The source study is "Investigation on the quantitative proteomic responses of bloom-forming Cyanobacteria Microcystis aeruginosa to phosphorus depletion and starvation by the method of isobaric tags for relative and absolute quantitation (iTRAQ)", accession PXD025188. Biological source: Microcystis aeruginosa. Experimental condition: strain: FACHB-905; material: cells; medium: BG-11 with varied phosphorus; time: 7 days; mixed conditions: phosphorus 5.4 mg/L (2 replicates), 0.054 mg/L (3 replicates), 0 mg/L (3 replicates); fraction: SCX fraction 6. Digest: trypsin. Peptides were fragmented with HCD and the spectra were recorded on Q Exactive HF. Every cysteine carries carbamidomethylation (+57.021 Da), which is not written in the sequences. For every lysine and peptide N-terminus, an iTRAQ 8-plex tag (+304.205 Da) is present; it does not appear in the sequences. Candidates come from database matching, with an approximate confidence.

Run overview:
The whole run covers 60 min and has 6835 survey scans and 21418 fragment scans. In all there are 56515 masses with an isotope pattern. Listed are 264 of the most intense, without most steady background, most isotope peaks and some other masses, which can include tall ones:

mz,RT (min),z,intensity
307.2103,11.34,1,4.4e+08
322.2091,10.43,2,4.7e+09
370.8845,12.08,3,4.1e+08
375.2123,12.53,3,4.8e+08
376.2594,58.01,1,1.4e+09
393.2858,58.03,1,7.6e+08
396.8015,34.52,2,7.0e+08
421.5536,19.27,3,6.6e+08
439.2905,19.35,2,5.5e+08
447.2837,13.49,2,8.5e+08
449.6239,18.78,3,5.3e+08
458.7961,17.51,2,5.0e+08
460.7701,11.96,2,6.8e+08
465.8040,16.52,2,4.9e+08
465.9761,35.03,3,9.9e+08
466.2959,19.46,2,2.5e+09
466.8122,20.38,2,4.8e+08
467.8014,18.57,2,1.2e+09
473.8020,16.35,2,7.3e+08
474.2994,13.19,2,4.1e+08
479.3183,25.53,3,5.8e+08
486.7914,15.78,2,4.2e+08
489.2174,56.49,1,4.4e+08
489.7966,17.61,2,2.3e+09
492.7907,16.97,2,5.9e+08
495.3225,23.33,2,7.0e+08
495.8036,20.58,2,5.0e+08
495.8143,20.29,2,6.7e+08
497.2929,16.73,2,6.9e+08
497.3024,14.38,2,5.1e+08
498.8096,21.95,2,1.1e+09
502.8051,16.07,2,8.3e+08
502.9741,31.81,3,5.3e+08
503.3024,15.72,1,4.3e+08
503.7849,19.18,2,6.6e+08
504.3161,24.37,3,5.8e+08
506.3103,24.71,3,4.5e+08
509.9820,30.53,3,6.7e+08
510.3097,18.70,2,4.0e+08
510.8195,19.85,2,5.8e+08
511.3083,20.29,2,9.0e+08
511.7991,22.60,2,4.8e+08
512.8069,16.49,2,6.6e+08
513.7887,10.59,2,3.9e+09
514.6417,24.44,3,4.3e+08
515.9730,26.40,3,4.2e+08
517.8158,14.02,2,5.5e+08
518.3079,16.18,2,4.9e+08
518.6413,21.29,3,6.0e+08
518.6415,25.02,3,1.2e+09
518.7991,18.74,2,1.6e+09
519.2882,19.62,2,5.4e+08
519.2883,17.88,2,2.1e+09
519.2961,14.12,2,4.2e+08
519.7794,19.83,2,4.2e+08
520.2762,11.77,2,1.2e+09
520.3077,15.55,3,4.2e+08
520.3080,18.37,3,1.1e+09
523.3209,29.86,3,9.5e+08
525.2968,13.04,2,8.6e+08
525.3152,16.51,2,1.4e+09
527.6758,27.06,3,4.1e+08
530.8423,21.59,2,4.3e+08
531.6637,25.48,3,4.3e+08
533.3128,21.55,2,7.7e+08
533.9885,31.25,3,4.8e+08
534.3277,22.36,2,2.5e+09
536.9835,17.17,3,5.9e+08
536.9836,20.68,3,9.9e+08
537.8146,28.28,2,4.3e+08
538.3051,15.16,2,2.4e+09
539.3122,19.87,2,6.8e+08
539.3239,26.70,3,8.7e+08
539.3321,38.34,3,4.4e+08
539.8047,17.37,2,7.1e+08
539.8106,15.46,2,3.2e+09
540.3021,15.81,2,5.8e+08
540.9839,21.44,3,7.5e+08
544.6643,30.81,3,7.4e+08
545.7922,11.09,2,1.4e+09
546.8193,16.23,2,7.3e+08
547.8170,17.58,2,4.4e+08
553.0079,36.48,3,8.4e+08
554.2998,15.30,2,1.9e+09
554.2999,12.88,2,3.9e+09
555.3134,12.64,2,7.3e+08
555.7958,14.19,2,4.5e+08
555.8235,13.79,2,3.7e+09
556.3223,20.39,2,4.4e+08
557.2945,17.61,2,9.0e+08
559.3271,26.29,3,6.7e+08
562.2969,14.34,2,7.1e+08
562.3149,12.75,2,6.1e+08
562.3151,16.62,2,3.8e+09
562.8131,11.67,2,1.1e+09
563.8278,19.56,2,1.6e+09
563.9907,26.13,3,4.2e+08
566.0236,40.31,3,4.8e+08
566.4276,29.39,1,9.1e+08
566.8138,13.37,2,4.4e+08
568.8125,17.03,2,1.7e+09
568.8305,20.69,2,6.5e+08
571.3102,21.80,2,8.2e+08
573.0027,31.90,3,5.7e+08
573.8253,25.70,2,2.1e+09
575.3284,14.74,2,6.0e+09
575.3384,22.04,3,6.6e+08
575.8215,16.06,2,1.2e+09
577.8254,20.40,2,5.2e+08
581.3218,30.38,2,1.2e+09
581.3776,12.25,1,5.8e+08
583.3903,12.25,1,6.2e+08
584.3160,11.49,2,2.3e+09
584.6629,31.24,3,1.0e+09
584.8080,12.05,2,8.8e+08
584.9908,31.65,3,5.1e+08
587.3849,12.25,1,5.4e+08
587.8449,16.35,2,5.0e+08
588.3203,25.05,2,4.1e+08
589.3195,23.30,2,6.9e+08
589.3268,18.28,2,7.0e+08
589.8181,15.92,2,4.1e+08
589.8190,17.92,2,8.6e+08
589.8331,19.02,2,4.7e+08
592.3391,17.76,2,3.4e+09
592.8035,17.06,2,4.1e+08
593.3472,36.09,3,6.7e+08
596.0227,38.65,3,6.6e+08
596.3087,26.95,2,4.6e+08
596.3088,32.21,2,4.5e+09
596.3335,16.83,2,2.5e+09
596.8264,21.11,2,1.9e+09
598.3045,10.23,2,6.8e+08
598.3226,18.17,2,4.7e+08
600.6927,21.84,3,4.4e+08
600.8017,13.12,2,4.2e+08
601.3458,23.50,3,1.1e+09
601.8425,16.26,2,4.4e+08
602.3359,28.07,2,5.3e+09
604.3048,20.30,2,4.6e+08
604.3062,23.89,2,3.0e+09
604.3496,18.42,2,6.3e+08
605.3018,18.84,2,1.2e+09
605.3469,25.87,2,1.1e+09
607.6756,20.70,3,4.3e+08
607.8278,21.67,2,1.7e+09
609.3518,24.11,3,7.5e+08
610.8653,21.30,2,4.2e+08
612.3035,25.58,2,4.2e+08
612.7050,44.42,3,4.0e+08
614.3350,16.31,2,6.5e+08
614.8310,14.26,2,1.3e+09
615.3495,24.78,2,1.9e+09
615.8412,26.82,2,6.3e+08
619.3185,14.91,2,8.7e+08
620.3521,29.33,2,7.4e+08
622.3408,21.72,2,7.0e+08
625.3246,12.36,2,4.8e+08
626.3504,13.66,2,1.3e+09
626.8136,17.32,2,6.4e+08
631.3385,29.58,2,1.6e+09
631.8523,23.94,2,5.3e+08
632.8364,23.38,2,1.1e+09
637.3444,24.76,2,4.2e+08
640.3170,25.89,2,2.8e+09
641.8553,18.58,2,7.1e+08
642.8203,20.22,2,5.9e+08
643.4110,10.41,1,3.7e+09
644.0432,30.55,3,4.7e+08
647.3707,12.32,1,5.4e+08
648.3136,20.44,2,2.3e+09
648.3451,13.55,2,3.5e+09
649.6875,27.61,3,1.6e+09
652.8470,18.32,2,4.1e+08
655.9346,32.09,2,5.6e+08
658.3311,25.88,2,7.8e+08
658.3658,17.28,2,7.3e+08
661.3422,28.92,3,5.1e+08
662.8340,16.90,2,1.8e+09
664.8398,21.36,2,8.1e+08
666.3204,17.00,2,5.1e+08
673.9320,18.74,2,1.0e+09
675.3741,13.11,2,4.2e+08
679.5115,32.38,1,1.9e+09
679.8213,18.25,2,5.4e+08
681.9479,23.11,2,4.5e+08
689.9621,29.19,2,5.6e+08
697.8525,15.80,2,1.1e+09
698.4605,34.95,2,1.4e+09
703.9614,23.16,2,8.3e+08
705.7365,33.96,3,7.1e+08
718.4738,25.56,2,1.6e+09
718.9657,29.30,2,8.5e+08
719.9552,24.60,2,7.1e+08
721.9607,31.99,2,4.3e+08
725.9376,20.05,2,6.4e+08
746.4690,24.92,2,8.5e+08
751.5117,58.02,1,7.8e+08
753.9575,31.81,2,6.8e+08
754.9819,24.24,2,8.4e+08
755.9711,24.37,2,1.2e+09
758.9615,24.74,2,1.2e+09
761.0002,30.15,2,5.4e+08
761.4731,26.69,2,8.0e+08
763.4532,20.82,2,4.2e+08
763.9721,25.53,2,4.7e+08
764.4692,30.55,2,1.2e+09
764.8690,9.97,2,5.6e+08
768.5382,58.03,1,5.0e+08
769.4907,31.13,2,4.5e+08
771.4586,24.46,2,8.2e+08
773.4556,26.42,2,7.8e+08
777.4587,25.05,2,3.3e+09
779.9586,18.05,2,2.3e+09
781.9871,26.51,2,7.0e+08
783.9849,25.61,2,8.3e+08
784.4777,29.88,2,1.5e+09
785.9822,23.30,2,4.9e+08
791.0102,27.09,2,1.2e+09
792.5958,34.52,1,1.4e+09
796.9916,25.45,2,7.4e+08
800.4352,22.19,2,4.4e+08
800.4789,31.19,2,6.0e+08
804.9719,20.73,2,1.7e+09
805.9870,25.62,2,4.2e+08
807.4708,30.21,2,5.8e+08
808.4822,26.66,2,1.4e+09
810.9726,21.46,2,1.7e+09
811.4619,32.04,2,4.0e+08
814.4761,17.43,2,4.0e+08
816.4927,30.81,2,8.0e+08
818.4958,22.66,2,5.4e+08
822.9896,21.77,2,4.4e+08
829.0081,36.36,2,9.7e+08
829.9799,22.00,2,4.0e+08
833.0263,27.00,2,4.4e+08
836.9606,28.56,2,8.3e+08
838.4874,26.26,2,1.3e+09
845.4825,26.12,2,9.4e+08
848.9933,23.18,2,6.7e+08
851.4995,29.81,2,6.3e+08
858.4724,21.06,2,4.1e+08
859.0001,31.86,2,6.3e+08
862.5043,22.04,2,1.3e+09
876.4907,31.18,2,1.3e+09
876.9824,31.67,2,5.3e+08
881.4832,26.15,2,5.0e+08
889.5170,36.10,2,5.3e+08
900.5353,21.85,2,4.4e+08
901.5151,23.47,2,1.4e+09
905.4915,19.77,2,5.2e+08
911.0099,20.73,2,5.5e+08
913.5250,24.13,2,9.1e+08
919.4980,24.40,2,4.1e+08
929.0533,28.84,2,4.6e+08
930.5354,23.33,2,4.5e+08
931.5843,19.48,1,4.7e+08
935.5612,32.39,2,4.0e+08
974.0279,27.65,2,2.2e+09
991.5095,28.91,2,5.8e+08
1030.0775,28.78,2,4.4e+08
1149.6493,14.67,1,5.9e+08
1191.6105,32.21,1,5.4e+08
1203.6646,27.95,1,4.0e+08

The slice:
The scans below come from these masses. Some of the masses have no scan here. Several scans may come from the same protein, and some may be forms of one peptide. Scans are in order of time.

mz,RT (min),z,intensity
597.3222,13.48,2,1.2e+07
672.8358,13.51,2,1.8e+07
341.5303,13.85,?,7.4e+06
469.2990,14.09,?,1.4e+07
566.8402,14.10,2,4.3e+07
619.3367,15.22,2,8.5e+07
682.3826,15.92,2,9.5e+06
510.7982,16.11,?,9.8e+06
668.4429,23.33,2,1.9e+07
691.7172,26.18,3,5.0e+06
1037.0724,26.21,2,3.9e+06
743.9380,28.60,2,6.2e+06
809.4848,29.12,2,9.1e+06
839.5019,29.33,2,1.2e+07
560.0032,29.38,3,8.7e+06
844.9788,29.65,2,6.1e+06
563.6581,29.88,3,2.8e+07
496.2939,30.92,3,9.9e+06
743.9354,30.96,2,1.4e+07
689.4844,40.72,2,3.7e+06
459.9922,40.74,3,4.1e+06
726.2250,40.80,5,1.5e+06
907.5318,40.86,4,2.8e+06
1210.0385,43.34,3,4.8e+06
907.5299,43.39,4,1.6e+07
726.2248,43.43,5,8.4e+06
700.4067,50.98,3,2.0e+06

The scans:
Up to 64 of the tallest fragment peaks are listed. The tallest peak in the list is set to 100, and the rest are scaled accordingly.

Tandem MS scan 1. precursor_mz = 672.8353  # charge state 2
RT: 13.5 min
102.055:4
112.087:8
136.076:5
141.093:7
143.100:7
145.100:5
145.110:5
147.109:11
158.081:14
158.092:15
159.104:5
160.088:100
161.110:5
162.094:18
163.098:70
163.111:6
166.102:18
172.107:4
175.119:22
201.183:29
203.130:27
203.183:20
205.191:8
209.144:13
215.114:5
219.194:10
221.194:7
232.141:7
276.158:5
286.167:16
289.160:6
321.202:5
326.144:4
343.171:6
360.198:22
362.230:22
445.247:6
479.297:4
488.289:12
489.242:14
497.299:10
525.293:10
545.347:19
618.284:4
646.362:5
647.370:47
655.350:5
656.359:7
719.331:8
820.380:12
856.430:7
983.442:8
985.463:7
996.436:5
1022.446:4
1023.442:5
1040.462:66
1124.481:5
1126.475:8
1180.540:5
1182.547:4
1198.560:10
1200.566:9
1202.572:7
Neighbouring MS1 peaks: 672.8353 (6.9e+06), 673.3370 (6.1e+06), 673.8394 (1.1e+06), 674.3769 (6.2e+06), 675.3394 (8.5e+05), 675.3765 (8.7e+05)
Fragment assignments:
* 175.119 = y1 +R
* 232.141 = y2 +G
* 360.198 = y3 +Q
* 489.242 = y4 +E
* 618.284 = y5 +E
* 719.331 = y6 +T
* 820.380 = y7 +T
* 983.442 = y8 +Y
* 362.230 = b1 +G
* 525.293 = b2 +Y
* 856.430 = b5 +TTE
* 158.092 = y1-NH3
* 215.114 = y2-NH3
* 343.171 = y3-NH3
* 497.299 = a2
* 102.055 = immonium E
* 112.087 = immonium R-NH3
* 136.076 = immonium Y
Rank 1: GYTTEEQGR
Confidence in the match: confident, 99%

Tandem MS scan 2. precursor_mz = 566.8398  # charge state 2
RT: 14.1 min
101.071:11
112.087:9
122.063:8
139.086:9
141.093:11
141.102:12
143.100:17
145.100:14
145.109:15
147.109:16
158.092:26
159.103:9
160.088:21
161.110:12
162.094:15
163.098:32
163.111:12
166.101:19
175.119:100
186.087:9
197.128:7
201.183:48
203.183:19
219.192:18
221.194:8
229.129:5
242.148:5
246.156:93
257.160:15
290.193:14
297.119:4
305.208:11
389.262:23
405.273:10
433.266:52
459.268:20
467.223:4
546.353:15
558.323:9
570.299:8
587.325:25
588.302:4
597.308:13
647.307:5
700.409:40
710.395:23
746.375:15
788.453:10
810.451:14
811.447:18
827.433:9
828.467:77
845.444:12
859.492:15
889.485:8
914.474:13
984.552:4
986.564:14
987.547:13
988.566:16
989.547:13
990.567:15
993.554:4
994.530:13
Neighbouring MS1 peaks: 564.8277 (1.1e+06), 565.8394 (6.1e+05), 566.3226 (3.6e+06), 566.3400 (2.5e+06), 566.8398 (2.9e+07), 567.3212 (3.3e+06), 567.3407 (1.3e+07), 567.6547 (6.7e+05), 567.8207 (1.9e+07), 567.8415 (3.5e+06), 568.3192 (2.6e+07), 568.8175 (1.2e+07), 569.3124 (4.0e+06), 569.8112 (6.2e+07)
Fragment assignments:
* 175.119 = y1 +R
* 459.268 = y5
* 587.325 = y6 +Q
* 700.409 = y7 +I
* 433.266 = b1 +Q
* 546.353 = b2 +I
* 788.453 = b5 +QGG
* 859.492 = b6 +A
* 158.092 = y1-NH3
* 257.160 = y2-NH3
* 570.299 = y6-NH3
* 405.273 = a1
* 558.323 = precursor-NH3²⁺
* 186.087 = internal GGA
* 101.071 = immonium Q
* 112.087 = immonium R-NH3
Rank 1: QIQGGAVR
Confidence in the match: confident, 99%

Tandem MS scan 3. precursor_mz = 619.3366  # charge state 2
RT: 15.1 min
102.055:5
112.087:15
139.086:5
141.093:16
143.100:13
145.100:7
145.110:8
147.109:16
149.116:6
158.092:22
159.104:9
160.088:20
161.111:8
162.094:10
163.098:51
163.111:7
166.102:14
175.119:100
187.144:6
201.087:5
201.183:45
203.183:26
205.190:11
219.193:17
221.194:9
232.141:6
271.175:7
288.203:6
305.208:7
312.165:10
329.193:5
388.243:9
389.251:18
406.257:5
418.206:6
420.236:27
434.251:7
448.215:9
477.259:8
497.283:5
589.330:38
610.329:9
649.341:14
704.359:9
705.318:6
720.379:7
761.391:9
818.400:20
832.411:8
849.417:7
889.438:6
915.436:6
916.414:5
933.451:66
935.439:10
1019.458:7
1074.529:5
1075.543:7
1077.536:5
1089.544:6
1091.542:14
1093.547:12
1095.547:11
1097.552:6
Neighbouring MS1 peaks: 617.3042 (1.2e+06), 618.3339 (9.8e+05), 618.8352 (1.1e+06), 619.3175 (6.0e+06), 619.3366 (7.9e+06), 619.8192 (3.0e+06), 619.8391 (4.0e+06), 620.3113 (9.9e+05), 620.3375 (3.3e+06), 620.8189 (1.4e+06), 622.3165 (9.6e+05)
Fragment assignments:
* 175.119 = y1 +R
* 288.203 = y2 +I
* 389.251 = y3 +T
* 589.330 = y5 +AE
* 704.359 = y6 +D
* 832.411 = y7 +Q
* 406.257 = b1 +T
* 649.341 = b3 +QD
* 720.379 = b4 +A
* 849.417 = b5 +E
* 158.092 = y1-NH3
* 271.175 = y2-NH3
* 933.451 = b6-NH3
* 610.329 = precursor-H2O²⁺
* 102.055 = immonium E
* 112.087 = immonium R-NH3
Rank 1: TQDAETIR
Confidence in the match: confident, 99%

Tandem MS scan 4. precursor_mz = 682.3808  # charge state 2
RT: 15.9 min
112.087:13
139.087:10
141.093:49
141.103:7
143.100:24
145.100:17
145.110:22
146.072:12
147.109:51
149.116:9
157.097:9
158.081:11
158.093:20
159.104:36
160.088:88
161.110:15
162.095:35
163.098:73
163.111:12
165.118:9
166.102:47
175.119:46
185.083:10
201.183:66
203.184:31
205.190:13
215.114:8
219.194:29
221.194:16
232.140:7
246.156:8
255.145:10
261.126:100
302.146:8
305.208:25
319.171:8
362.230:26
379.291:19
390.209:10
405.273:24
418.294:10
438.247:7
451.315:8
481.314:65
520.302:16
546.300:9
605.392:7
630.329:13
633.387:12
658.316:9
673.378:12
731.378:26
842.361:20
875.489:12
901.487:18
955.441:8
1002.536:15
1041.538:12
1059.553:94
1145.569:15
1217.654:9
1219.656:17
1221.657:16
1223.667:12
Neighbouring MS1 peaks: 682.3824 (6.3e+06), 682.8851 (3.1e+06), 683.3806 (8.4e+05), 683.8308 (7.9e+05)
Fragment assignments:
* 175.119 = y1 +R
* 232.140 = y2 +G
* 319.171 = y3 +S
* 390.209 = y4 +A
* 546.300 = y6 +GV
* 731.378 = y8 +GQ
* 901.487 = y10 +GI
* 1002.536 = y11 +T
* 362.230 = b1 +G
* 520.302 = b3 +TG
* 633.387 = b4 +I
* 875.489 = b7 +GQG
* 158.093 = y1-NH3
* 215.114 = y2-NH3
* 302.146 = y3-NH3
* 605.392 = a4
* 673.378 = precursor-H2O²⁺
* 112.087 = immonium R-NH3
Rank 1: GTGIGQGVASGR
Confidence in the match: confident, 99%

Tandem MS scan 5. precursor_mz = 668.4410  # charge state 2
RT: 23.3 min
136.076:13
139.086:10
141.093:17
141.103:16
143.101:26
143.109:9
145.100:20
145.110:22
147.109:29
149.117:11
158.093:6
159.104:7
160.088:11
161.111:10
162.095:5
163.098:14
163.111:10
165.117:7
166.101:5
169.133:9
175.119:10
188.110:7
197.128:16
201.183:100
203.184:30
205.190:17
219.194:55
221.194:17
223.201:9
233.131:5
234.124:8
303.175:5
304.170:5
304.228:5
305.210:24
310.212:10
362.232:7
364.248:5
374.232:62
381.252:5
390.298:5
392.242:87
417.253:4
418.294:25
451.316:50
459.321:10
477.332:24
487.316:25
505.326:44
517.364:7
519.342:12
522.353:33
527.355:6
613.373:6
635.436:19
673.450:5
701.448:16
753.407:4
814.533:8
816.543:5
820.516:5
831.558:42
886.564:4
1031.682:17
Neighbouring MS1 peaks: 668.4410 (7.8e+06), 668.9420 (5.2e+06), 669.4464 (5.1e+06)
Fragment assignments:
* 451.316 = y1 +K
* 522.353 = y2 +A
* 635.436 = y3 +I
* 831.558 = y5 +PV
* 392.242 = b1 +S
* 505.326 = b2 +I
* 701.448 = b4 +PV
* 814.533 = b5 +I
* 487.316 = b2-H2O
* 364.248 = a1
* 477.332 = a2
* 673.450 = a4
* 310.212 = internal IPV
* 305.210 = whole tag
Rank 1: SIPVIAK
Confidence in the match: confident, 98%

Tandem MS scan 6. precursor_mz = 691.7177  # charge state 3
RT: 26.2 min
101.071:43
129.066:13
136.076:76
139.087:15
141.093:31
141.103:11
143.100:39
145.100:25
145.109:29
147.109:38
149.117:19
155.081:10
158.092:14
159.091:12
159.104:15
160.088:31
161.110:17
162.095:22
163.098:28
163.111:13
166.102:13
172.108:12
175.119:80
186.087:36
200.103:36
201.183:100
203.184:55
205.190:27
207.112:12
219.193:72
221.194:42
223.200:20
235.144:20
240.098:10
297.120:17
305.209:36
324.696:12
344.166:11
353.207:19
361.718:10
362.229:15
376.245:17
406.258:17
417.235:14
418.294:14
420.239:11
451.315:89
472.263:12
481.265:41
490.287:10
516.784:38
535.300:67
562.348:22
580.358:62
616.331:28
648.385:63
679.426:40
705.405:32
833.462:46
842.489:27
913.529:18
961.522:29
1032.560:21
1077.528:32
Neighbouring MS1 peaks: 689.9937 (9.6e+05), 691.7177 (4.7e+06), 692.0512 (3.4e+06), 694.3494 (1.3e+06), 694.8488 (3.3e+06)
Fragment assignments:
* 451.315 = y1 +K
* 580.358 = y2 +E
* 679.426 = y3 +V
* 842.489 = y4 +Y
* 913.529 = y5 +A
* 406.258 = b1 +T
* 535.300 = b2 +E
* 648.385 = b3 +L
* 705.405 = b4 +G
* 833.462 = b5 +Q
* 961.522 = b6 +Q
* 1032.560 = b7 +A
* 562.348 = y2-H2O
* 101.071 = immonium Q
* 136.076 = immonium Y
* 305.209 = whole tag
Rank 1: TELGQQAQAYVEK
Confidence in the match: confident, 99%

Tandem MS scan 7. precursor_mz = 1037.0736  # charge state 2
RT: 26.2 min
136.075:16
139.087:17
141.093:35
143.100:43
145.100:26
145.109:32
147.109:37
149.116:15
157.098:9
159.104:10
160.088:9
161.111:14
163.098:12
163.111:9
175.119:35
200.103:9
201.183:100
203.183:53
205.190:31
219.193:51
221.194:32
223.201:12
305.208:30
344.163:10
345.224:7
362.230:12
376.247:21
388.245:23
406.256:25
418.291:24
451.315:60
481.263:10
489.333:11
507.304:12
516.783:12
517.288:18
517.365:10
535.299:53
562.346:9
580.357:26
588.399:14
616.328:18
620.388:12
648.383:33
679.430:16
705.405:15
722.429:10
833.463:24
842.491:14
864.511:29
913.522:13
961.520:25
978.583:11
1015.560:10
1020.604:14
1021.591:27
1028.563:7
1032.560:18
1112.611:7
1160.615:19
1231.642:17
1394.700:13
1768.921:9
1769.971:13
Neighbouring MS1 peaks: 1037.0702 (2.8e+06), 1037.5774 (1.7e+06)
Same neutral mass as scan 6, in a different charge state and at about the same time. Shared peaks include scan 6's b5, b6, b7, y1, y2, y3, y4 and y5.
Fragment assignments:
* 451.315 = y1 +K
* 580.357 = y2 +E
* 679.430 = y3 +V
* 842.491 = y4 +Y
* 913.522 = y5 +A
* 1112.611 = y7 +AQ
* 406.256 = b1 +T
* 535.299 = b2 +E
* 648.383 = b3 +L
* 705.405 = b4 +G
* 833.463 = b5 +Q
* 961.520 = b6 +Q
* 1032.560 = b7 +A
* 1160.615 = b8 +Q
* 1231.642 = b9 +A
* 1394.700 = b10 +Y
* 562.346 = y2-H2O
* 517.288 = b2-H2O
* 507.304 = a2
* 620.388 = a3
* 1028.563 = precursor-NH3²⁺
* 136.075 = immonium Y
* 305.208 = whole tag
Rank 1: TELGQQAQAYVEK
Confidence in the match: confident, 99%

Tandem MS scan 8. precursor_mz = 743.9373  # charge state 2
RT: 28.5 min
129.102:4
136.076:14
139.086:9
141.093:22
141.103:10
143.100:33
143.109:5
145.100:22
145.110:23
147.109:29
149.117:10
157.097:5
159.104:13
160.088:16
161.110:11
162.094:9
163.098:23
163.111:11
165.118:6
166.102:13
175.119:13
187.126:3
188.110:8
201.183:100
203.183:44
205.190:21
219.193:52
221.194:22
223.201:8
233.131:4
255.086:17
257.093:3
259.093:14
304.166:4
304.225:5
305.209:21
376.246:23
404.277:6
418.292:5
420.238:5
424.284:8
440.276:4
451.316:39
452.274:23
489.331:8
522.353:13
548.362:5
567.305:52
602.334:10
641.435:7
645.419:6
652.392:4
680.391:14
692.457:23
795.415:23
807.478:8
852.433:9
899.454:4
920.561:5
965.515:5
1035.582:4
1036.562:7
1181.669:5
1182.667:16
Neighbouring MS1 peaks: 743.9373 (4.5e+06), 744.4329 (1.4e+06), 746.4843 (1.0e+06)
Fragment assignments:
* 451.316 = y1 +K
* 522.353 = y2 +A
* 692.457 = y4 +GL
* 807.478 = y5 +D
* 920.561 = y6 +L
* 1035.582 = y7 +D
* 452.274 = b1 +F
* 567.305 = b2 +D
* 680.391 = b3 +L
* 795.415 = b4 +D
* 852.433 = b5 +G
* 965.515 = b6 +L
* 1036.562 = b7 +A
* 424.284 = a1
* 652.392 = a3
* 305.209 = whole tag
Rank 1: FDLDGLAK
Confidence in the match: confident, 99%

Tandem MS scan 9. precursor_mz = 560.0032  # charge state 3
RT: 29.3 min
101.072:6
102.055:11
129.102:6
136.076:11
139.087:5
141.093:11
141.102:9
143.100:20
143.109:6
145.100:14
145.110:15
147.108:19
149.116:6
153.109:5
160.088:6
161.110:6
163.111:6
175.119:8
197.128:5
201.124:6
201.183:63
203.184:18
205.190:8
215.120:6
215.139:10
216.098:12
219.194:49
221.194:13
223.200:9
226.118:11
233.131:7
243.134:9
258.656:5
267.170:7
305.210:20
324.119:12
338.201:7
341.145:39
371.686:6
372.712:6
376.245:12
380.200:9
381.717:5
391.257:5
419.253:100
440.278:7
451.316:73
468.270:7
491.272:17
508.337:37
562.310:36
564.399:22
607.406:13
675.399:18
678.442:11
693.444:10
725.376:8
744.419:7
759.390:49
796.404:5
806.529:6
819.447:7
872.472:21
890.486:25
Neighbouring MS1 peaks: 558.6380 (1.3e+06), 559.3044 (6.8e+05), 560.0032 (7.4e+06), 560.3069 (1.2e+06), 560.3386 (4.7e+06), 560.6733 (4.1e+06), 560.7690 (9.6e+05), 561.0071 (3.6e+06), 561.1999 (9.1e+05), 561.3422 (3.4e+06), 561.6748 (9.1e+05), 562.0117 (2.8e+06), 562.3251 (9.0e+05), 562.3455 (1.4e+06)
Fragment assignments:
* 451.316 = y1 +K
* 564.399 = y2 +I
* 693.444 = y3 +E
* 806.529 = y4 +L
* 419.253 = b1 +N
* 759.390 = b4 +PQD
* 872.472 = b5 +I
* 391.257 = a1
* 341.145 = internal PQD
* 101.072 = immonium Q
* 102.055 = immonium E
* 305.210 = whole tag
Rank 1: NPQDILEIK
Confidence in the match: confident, 99%

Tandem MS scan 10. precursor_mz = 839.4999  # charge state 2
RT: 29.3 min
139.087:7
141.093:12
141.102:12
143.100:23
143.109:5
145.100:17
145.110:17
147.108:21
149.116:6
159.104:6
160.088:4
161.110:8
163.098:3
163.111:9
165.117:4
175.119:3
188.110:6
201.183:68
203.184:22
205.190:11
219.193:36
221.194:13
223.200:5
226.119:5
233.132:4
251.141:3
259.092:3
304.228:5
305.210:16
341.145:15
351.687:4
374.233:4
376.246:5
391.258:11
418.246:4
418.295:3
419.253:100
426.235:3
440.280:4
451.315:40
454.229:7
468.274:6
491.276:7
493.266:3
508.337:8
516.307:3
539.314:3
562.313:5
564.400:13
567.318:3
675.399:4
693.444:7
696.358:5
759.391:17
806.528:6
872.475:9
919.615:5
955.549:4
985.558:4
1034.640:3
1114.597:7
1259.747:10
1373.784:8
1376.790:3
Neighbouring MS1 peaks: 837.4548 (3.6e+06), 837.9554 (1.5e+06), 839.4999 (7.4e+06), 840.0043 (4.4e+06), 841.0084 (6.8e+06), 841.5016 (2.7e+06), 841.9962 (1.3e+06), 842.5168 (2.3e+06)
The same neutral mass as scan 9, in a different charge state and at about the same time. The peaks in common include that scan's b1, b4, b5, y1, y2, y3 and y4.
Fragment assignments:
* 451.315 = y1 +K
* 564.400 = y2 +I
* 693.444 = y3 +E
* 806.528 = y4 +L
* 919.615 = y5 +I
* 1034.640 = y6 +D
* 1259.747 = y8 +PQ
* 419.253 = b1 +N
* 516.307 = b2 +P
* 759.391 = b4 +QD
* 872.475 = b5 +I
* 985.558 = b6 +L
* 1114.597 = b7 +E
* 391.258 = a1
* 341.145 = internal PQD
* 454.229 = internal PQDI
* 696.358 = internal PQDILE
* 305.210 = whole tag
Rank 1: NPQDILEIK
Confidence in the match: confident, 99%

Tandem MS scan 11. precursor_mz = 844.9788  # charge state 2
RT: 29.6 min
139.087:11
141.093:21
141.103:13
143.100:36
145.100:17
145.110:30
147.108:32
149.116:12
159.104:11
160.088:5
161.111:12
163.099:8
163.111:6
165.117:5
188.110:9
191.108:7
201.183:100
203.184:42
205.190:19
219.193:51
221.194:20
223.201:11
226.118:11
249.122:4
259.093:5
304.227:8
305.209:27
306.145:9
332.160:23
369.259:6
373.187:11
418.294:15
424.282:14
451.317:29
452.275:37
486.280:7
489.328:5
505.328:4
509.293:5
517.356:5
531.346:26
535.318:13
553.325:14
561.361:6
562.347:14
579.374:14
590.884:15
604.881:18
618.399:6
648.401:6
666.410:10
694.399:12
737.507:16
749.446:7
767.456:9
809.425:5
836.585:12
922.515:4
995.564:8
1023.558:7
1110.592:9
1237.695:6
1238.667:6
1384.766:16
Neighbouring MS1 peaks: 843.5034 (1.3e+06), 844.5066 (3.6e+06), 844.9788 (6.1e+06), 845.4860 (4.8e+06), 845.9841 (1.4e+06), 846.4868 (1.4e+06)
Fragment assignments:
* 451.317 = y1 +K
* 579.374 = y2 +Q
* 694.399 = y3 +D
* 809.425 = y4 +D
* 922.515 = y5 +L
* 1023.558 = y6 +T
* 1237.695 = y8 +TL
* 452.275 = b1 +F
* 553.325 = b2 +T
* 666.410 = b3 +L
* 767.456 = b4 +T
* 995.564 = b6 +LD
* 1110.592 = b7 +D
* 561.361 = y2-H2O
* 562.347 = y2-NH3
* 535.318 = b2-H2O
* 648.401 = b3-H2O
* 749.446 = b4-H2O
* 424.282 = a1
* 305.209 = whole tag
Rank 1: FTLTLDDQK
Confidence in the match: probable, 90%

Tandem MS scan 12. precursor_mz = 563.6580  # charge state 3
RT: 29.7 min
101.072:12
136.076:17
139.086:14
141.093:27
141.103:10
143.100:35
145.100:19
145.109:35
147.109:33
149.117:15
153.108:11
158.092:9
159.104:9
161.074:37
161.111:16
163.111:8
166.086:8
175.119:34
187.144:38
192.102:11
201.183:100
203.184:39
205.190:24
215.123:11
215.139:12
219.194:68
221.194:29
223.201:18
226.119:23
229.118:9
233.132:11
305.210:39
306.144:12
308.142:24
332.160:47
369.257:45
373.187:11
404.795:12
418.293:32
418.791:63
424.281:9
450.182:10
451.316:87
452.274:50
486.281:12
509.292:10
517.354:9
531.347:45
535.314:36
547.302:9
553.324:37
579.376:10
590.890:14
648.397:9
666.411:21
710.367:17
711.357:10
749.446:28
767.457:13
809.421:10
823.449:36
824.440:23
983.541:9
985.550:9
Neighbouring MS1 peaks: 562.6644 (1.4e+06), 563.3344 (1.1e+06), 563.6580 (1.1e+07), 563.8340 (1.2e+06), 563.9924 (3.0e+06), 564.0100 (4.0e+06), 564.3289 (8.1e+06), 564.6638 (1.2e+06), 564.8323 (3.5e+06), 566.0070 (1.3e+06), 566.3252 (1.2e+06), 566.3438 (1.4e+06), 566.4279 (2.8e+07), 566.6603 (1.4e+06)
Same neutral mass as scan 11, at another charge and at about the same time. The peaks in common include scan 11's b1, b2, b3, b4, y1, y2 and y4.
Fragment assignments:
* 451.316 = y1 +K
* 579.376 = y2 +Q
* 809.421 = y4 +DD
* 452.274 = b1 +F
* 553.324 = b2 +T
* 666.411 = b3 +L
* 767.457 = b4 +T
* 535.314 = b2-H2O
* 648.397 = b3-H2O
* 749.446 = b4-H2O
* 424.281 = a1
* 101.072 = immonium Q
* 305.210 = whole tag
Rank 1: FTLTLDDQK
Confidence in the match: confident, 99%

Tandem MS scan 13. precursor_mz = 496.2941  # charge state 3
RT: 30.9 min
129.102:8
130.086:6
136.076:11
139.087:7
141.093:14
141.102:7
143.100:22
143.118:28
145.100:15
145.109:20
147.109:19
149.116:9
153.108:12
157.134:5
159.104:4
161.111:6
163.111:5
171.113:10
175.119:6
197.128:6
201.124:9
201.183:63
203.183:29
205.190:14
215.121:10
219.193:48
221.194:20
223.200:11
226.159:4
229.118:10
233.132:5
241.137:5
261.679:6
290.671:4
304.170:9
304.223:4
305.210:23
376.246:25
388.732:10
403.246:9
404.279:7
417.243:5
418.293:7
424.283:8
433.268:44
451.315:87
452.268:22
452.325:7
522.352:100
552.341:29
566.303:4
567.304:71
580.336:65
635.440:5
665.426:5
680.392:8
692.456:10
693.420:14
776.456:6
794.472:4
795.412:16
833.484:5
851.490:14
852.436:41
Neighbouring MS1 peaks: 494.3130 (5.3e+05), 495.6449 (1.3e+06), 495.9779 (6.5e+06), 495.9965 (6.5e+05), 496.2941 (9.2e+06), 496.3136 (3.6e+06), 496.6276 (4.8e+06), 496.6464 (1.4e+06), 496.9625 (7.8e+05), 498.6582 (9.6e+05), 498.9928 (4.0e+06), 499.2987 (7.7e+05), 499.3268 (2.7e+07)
Same neutral mass as scan 8, in a different charge state, but 2 min later. Recurring here: that scan's b2, b3, b4, b5, y1, y2 and y4.
Fragment assignments:
* 451.315 = y1 +K
* 226.159 = y1²⁺
* 522.352 = y2 +A
* 261.679 = y2²⁺
* 635.440 = y3 +L
* 692.456 = y4 +G
* 567.304 = b2 +FD
* 680.392 = b3 +L
* 795.412 = b4 +D
* 852.436 = b5 +G
* 452.268 = y6-NH3²⁺
* 424.283 = a1
* 305.210 = whole tag
Rank 1: FDLDGLAK
Confidence in the match: confident, 99%

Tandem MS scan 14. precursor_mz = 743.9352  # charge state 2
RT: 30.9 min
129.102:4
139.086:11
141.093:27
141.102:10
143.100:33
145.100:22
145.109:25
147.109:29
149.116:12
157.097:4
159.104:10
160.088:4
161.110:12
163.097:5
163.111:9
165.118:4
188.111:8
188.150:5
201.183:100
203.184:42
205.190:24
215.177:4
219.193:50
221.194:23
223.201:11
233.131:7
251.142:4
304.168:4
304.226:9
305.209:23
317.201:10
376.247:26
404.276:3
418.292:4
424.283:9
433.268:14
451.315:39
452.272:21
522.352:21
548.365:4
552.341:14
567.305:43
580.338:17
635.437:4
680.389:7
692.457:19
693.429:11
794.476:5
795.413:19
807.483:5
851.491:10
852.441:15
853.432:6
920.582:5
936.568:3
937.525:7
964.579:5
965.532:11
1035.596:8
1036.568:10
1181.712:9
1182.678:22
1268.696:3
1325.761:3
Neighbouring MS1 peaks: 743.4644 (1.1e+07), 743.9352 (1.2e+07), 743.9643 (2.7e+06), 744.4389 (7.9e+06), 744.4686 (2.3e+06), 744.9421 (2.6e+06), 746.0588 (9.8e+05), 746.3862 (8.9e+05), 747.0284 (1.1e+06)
Same precursor as scan 8, but 2 min later. The peaks in common include scan 8's b5, b6, b7, y1, y2, y4, y5 and y7.
Fragment assignments:
* 451.315 = y1 +K
* 522.352 = y2 +A
* 635.437 = y3 +L
* 692.457 = y4 +G
* 807.483 = y5 +D
* 1035.596 = y7 +DL
* 452.272 = b1 +F
* 567.305 = b2 +D
* 680.389 = b3 +L
* 795.413 = b4 +D
* 852.441 = b5 +G
* 965.532 = b6 +L
* 1036.568 = b7 +A
* 424.283 = a1
* 937.525 = a6
* 305.209 = whole tag
Rank 1: FDLDGLAK
Confidence in the match: confident, 99%

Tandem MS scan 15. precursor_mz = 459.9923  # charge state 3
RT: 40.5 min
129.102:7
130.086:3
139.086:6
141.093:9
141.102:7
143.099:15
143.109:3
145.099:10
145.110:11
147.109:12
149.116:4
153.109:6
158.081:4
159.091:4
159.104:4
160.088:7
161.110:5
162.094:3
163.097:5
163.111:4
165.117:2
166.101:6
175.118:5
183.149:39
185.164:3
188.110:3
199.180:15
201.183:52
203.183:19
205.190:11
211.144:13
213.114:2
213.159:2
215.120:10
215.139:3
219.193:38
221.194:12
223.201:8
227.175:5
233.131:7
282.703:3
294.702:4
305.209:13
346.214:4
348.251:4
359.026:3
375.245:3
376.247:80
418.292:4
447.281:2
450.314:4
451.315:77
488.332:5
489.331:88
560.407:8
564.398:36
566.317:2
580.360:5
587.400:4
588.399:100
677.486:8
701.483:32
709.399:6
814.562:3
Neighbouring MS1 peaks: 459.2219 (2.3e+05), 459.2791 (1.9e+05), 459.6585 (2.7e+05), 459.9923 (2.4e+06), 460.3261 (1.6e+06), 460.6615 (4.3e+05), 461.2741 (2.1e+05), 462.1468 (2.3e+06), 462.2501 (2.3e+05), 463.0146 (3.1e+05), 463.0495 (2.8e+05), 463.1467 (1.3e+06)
Fragment assignments:
* 451.315 = y1 +K
* 564.398 = y2 +L
* 282.703 = y2²⁺
* 677.486 = y3 +L
* 376.247 = b1 +A
* 489.331 = b2 +I
* 588.399 = b3 +V
* 701.483 = b4 +L
* 814.562 = b5 +L
* 348.251 = a1
* 560.407 = a3
* 185.164 = internal IV-CO
* 199.180 = internal LL-CO
* 213.159 = internal IV
* 227.175 = internal LL
* 305.209 = whole tag
Rank 1: AIVLLLK
Confidence in the match: confident, 98%

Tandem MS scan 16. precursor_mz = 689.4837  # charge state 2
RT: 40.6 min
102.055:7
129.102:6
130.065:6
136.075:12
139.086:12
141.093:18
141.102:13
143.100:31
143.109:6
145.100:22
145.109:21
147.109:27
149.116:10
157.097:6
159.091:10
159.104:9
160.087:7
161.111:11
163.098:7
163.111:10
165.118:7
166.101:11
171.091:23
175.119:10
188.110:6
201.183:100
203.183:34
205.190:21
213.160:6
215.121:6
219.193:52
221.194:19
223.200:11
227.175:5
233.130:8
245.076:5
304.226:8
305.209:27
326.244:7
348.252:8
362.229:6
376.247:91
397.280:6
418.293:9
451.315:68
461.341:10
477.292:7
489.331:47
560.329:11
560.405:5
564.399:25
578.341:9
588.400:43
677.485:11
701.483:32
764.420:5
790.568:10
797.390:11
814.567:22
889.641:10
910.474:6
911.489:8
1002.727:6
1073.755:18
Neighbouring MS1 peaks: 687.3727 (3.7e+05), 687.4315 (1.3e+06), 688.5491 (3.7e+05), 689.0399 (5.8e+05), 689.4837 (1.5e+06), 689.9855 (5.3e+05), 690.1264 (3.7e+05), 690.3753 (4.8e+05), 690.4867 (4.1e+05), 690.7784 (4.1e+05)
The same neutral mass as scan 15, in a different charge state and at about the same time. Recurring here: scan 15's b1, b2, b3, b4, b5, y1, y2 and y3.
Fragment assignments:
* 451.315 = y1 +K
* 564.399 = y2 +L
* 677.485 = y3 +L
* 790.568 = y4 +L
* 889.641 = y5 +V
* 1002.727 = y6 +I
* 376.247 = b1 +A
* 489.331 = b2 +I
* 588.400 = b3 +V
* 701.483 = b4 +L
* 814.567 = b5 +L
* 348.252 = a1
* 461.341 = a2
* 560.405 = a3
* 326.244 = internal IVL
* 305.209 = whole tag
Rank 1: AIVLLLK
Confidence in the match: confident, 99%

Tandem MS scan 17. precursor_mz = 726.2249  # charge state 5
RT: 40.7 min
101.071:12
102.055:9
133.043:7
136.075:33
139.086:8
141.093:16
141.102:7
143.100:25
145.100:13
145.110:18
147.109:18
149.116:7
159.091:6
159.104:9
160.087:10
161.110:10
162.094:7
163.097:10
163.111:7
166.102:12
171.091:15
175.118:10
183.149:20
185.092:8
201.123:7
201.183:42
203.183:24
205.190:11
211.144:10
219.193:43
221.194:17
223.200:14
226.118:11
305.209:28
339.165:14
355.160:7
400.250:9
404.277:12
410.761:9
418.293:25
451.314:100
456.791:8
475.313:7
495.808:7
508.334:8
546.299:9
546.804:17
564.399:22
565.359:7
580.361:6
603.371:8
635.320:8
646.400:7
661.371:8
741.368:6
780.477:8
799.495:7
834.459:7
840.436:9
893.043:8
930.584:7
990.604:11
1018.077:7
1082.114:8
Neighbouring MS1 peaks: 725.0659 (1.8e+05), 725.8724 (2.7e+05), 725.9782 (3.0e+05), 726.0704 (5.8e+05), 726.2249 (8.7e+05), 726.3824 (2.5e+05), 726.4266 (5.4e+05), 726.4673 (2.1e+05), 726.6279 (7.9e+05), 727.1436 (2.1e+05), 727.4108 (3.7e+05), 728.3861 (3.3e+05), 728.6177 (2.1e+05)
Fragment assignments:
* 451.314 = y1 +K
* 564.399 = y2 +L
* 780.477 = y4 +SE
* 990.604 = y6 +PL
* 495.808 = y6²⁺
* 418.293 = b1 +L
* 475.313 = b2 +G
* 603.371 = b3 +Q
* 930.584 = b6 +LTL
* 799.495 = b5-H2O
* 1082.114 = b17-H2O²⁺
* 101.071 = immonium Q
* 102.055 = immonium E
* 305.209 = whole tag
Rank 1: LGQLTLIQIDRPLTADQPSATVPLSELK isolated at M+1
Confidence in the match: probable, 85%

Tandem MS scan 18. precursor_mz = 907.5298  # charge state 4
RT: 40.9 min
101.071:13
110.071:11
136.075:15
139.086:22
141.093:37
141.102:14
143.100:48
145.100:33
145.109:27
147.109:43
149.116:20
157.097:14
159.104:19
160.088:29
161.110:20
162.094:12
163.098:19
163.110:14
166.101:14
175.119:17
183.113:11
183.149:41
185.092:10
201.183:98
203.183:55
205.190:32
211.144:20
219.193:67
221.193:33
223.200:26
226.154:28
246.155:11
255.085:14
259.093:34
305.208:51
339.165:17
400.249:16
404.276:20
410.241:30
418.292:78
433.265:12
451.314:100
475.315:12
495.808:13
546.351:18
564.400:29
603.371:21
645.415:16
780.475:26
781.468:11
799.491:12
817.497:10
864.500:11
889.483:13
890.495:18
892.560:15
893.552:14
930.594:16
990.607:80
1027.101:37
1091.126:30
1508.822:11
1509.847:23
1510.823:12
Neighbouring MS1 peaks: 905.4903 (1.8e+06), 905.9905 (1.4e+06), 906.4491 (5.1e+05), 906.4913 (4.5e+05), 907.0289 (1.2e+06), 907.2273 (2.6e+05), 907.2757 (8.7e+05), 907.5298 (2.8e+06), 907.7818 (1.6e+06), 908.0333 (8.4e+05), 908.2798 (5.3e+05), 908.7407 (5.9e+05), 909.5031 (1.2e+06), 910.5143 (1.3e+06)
Fragment assignments:
* 451.314 = y1 +K
* 564.400 = y2 +L
* 780.475 = y4 +SE
* 893.552 = y5 +L
* 990.607 = y6 +P
* 495.808 = y6²⁺
* 418.292 = b1 +L
* 475.315 = b2 +G
* 603.371 = b3 +Q
* 817.497 = b5 +LT
* 930.594 = b6 +L
* 1027.101 = b16²⁺
* 1091.126 = b17²⁺ +Q
* 799.491 = b5-H2O
* 101.071 = immonium Q
* 305.208 = whole tag
Rank 1: LGQLTLIQIDRPLTADQPSATVPLSELK isolated at M+1
Confidence in the match: probable, 90%

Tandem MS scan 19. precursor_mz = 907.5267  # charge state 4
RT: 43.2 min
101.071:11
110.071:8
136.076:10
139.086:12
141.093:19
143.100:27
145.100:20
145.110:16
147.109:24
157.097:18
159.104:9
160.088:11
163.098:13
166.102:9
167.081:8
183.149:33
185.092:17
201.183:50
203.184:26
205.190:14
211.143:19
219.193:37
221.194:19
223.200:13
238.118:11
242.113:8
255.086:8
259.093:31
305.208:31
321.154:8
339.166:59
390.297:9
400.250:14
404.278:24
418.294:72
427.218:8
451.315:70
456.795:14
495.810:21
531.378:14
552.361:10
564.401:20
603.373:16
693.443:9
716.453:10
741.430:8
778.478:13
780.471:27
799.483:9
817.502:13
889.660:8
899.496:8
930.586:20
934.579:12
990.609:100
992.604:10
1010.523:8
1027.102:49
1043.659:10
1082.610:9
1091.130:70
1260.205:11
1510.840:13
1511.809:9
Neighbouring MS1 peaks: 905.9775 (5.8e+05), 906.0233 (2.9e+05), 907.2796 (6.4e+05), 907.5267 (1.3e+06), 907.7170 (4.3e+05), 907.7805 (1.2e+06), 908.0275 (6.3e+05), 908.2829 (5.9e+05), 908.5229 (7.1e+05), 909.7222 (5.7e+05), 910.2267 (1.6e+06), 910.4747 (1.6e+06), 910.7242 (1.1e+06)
Fragment assignments:
* 451.315 = y1 +K
* 564.401 = y2 +L
* 693.443 = y3 +E
* 780.471 = y4 +S
* 990.609 = y6 +PL
* 495.810 = y6²⁺
* 899.496 = y22³⁺
* 418.294 = b1 +L
* 603.373 = b3 +GQ
* 716.453 = b4 +L
* 817.502 = b5 +T
* 930.586 = b6 +L
* 1043.659 = b7 +I
* 778.478 = b11²⁺
* 1027.102 = b16²⁺
* 1091.130 = b17²⁺ +Q
* 799.483 = b5-H2O
* 1082.610 = b17-NH3²⁺
* 1260.205 = b21-H2O²⁺
* 390.297 = a1
* 157.097 = internal PS-CO
* 167.081 = internal PS-H2O
* 183.149 = internal PL-CO
* 185.092 = internal PS
* 211.143 = internal PL
* 427.218 = internal PLSE
* 101.071 = immonium Q
* 305.208 = whole tag
Rank 1: LGQLTLIQIDRPLTADQPSATVPLSELK isolated at M+1
Confidence in the match: confident, 98%

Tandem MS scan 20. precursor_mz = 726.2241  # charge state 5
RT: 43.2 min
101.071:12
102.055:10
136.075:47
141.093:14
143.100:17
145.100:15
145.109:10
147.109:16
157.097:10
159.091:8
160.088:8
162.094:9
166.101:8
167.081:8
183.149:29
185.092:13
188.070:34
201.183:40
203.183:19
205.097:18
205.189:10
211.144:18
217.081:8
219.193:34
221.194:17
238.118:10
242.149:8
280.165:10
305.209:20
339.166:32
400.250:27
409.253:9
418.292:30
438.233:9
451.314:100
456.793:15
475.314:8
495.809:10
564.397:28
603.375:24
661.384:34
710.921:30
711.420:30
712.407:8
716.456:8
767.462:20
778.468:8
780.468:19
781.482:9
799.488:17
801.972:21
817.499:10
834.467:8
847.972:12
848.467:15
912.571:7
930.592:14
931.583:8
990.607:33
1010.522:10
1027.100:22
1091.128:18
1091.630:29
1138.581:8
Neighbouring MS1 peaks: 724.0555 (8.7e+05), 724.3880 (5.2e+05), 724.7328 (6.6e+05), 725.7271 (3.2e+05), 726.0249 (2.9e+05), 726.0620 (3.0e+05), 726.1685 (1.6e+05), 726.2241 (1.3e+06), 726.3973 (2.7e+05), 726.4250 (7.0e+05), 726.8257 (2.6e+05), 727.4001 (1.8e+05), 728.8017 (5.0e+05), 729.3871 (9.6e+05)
Fragment assignments:
* 451.314 = y1 +K
* 564.397 = y2 +L
* 780.468 = y4 +SE
* 990.607 = y6 +PL
* 495.809 = y6²⁺
* 418.292 = b1 +L
* 475.314 = b2 +G
* 603.375 = b3 +Q
* 716.456 = b4 +L
* 817.499 = b5 +T
* 930.592 = b6 +L
* 778.468 = b11²⁺
* 1027.100 = b16²⁺
* 1091.128 = b17²⁺ +Q
* 799.488 = b5-H2O
* 912.571 = b6-H2O
* 101.071 = immonium Q
* 102.055 = immonium E
* 305.209 = whole tag
* 1091.630 = b17²⁺ M+1
Rank 1: LGQLTLIQIDRPLTADQPSATVPLSELK isolated at M+1
Confidence in the match: probable, 90%

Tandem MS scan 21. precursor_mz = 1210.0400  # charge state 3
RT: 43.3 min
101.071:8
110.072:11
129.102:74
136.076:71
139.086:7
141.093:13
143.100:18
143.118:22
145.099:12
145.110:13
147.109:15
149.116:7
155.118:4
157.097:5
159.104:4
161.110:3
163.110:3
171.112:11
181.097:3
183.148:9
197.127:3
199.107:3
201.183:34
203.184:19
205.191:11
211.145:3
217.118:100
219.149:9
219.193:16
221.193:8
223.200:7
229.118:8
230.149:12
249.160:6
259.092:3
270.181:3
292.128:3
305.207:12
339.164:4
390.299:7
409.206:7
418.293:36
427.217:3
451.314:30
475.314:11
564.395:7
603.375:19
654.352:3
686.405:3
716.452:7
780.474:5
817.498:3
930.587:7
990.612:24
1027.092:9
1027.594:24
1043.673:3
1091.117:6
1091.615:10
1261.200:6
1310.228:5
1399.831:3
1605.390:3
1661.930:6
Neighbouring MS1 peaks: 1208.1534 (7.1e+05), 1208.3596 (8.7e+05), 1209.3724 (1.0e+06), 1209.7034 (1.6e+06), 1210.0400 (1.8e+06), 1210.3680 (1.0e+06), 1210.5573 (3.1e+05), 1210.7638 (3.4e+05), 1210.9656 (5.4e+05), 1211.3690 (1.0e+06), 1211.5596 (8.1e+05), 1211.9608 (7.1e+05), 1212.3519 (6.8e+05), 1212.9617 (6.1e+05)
Fragment assignments:
* 451.314 = y1 +K
* 564.395 = y2 +L
* 780.474 = y4 +SE
* 990.612 = y6 +PL
* 418.293 = b1 +L
* 475.314 = b2 +G
* 603.375 = b3 +Q
* 716.452 = b4 +L
* 817.498 = b5 +T
* 930.587 = b6 +L
* 1043.673 = b7 +I
* 1399.831 = b10 +QID
* 1027.092 = b16²⁺
* 1091.117 = b17²⁺ +Q
* 1310.228 = b22-NH3²⁺
* 390.299 = a1
* 427.217 = internal PLSE
* 101.071 = immonium Q
* 305.207 = whole tag
* 1027.594 = b16²⁺ M+1
* 1091.615 = b17²⁺ M+1
Rank 1: LGQLTLIQIDRPLTADQPSATVPLSELK isolated at M+2
Confidence in the match: probable, 95%

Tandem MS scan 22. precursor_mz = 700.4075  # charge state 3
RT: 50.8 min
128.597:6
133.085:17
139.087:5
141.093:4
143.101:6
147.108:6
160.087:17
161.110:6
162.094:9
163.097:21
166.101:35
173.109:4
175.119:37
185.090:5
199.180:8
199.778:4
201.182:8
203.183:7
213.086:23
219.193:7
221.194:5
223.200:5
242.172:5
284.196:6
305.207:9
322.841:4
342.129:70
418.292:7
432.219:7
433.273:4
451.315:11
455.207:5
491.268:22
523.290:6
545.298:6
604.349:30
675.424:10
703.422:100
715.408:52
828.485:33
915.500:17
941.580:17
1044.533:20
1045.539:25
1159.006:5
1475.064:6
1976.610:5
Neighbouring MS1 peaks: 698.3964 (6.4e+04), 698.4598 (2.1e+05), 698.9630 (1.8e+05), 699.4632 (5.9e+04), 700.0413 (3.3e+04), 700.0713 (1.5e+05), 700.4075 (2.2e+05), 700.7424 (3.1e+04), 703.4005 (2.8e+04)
Fragment assignments:
* 175.119 = y1 +R
* 432.219 = y3 +QE
* 545.298 = y4 +I
* 715.408 = y6 +GL
* 828.485 = y7 +L
* 941.580 = y8 +L
* 491.268 = b2 +GE
* 604.349 = b3 +L
* 703.422 = b4 +V
* 915.500 = b6 +PD
* 1044.533 = b7 +E
* 675.424 = a4
* 185.090 = internal PD-CO
* 213.086 = internal PD
* 284.196 = internal LLG
* 342.129 = internal PDE
* 455.207 = internal PDEL
* 1045.539 = b7 M+1
Rank 1: GELVPDELLLGLIQER isolated at M+1
Confidence in the match: confident, 99%

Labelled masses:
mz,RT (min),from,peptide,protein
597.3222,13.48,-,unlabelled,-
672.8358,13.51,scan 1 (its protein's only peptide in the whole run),GYTTEEQGR,CAB/ELIP/HLIP superfamily protein (B0JJ57) (rests on one peptide)
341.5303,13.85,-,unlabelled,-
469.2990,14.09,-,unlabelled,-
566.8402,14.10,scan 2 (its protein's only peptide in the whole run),QIQGGAVR,tyrS (rests on one peptide)
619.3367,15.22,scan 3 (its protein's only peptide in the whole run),TQDAETIR,GUN4-like domain-containing protein (B0JNH0) (rests on one peptide)
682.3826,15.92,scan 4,GTGIGQGVASGR,Pyruvate kinase (B0JJH8)
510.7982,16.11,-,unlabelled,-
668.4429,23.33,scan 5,SIPVIAK,Pyruvate kinase (B0JJH8)
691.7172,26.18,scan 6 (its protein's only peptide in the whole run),TELGQQAQAYVEK,adk (rests on one peptide)
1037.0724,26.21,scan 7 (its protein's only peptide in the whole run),TELGQQAQAYVEK,adk (rests on one peptide)
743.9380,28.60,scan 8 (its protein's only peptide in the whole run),FDLDGLAK,Lipoprotein (B0JUF3) (rests on one peptide)
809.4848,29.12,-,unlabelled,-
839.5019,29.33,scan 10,NPQDILEIK,Pyruvate kinase (B0JJH8)
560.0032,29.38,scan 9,NPQDILEIK,Pyruvate kinase (B0JJH8)
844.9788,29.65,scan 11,FTLTLDDQK,Collagen-like protein (B0JJI6)
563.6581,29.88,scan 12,FTLTLDDQK,Collagen-like protein (B0JJI6)
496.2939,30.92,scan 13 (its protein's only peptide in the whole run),FDLDGLAK,Lipoprotein (B0JUF3) (rests on one peptide)
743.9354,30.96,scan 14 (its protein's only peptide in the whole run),FDLDGLAK,Lipoprotein (B0JUF3) (rests on one peptide)
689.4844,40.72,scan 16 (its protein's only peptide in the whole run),AIVLLLK,HNH nuclease (B0JKE5) (rests on one peptide)
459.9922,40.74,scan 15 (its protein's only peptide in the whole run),AIVLLLK,HNH nuclease (B0JKE5) (rests on one peptide)
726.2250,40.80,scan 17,LGQLTLIQIDRPLTADQPSATVPLSELK isolated at M+1,Collagen-like protein (B0JJI6)
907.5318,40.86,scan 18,LGQLTLIQIDRPLTADQPSATVPLSELK isolated at M+1,Collagen-like protein (B0JJI6)
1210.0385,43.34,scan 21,LGQLTLIQIDRPLTADQPSATVPLSELK isolated at M+2,Collagen-like protein (B0JJI6)
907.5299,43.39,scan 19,LGQLTLIQIDRPLTADQPSATVPLSELK isolated at M+1,Collagen-like protein (B0JJI6)
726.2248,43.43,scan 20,LGQLTLIQIDRPLTADQPSATVPLSELK isolated at M+1,Collagen-like protein (B0JJI6)
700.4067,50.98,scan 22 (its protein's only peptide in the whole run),GELVPDELLLGLIQER isolated at M+1,adk (rests on one peptide)

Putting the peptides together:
- Scans 4, 5, 9 and 10: 3 peptides of Pyruvate kinase (MAE_27980, B0JJH8). These scans cover residues 202-210, 219-225 and 481-492 of its 591 residues.
- Scans 6, 7 and 22: 2 peptides of Adenylate kinase (adk, B0JHY4). These scans cover residues 47-75 of its 188 residues.
- Scans 11, 12, 17, 18, 19, 20 and 21: 2 peptides of Collagen-like protein (MAE_28060, B0JJI6). These scans cover residues 214-241 and 301-309 of its 473 residues.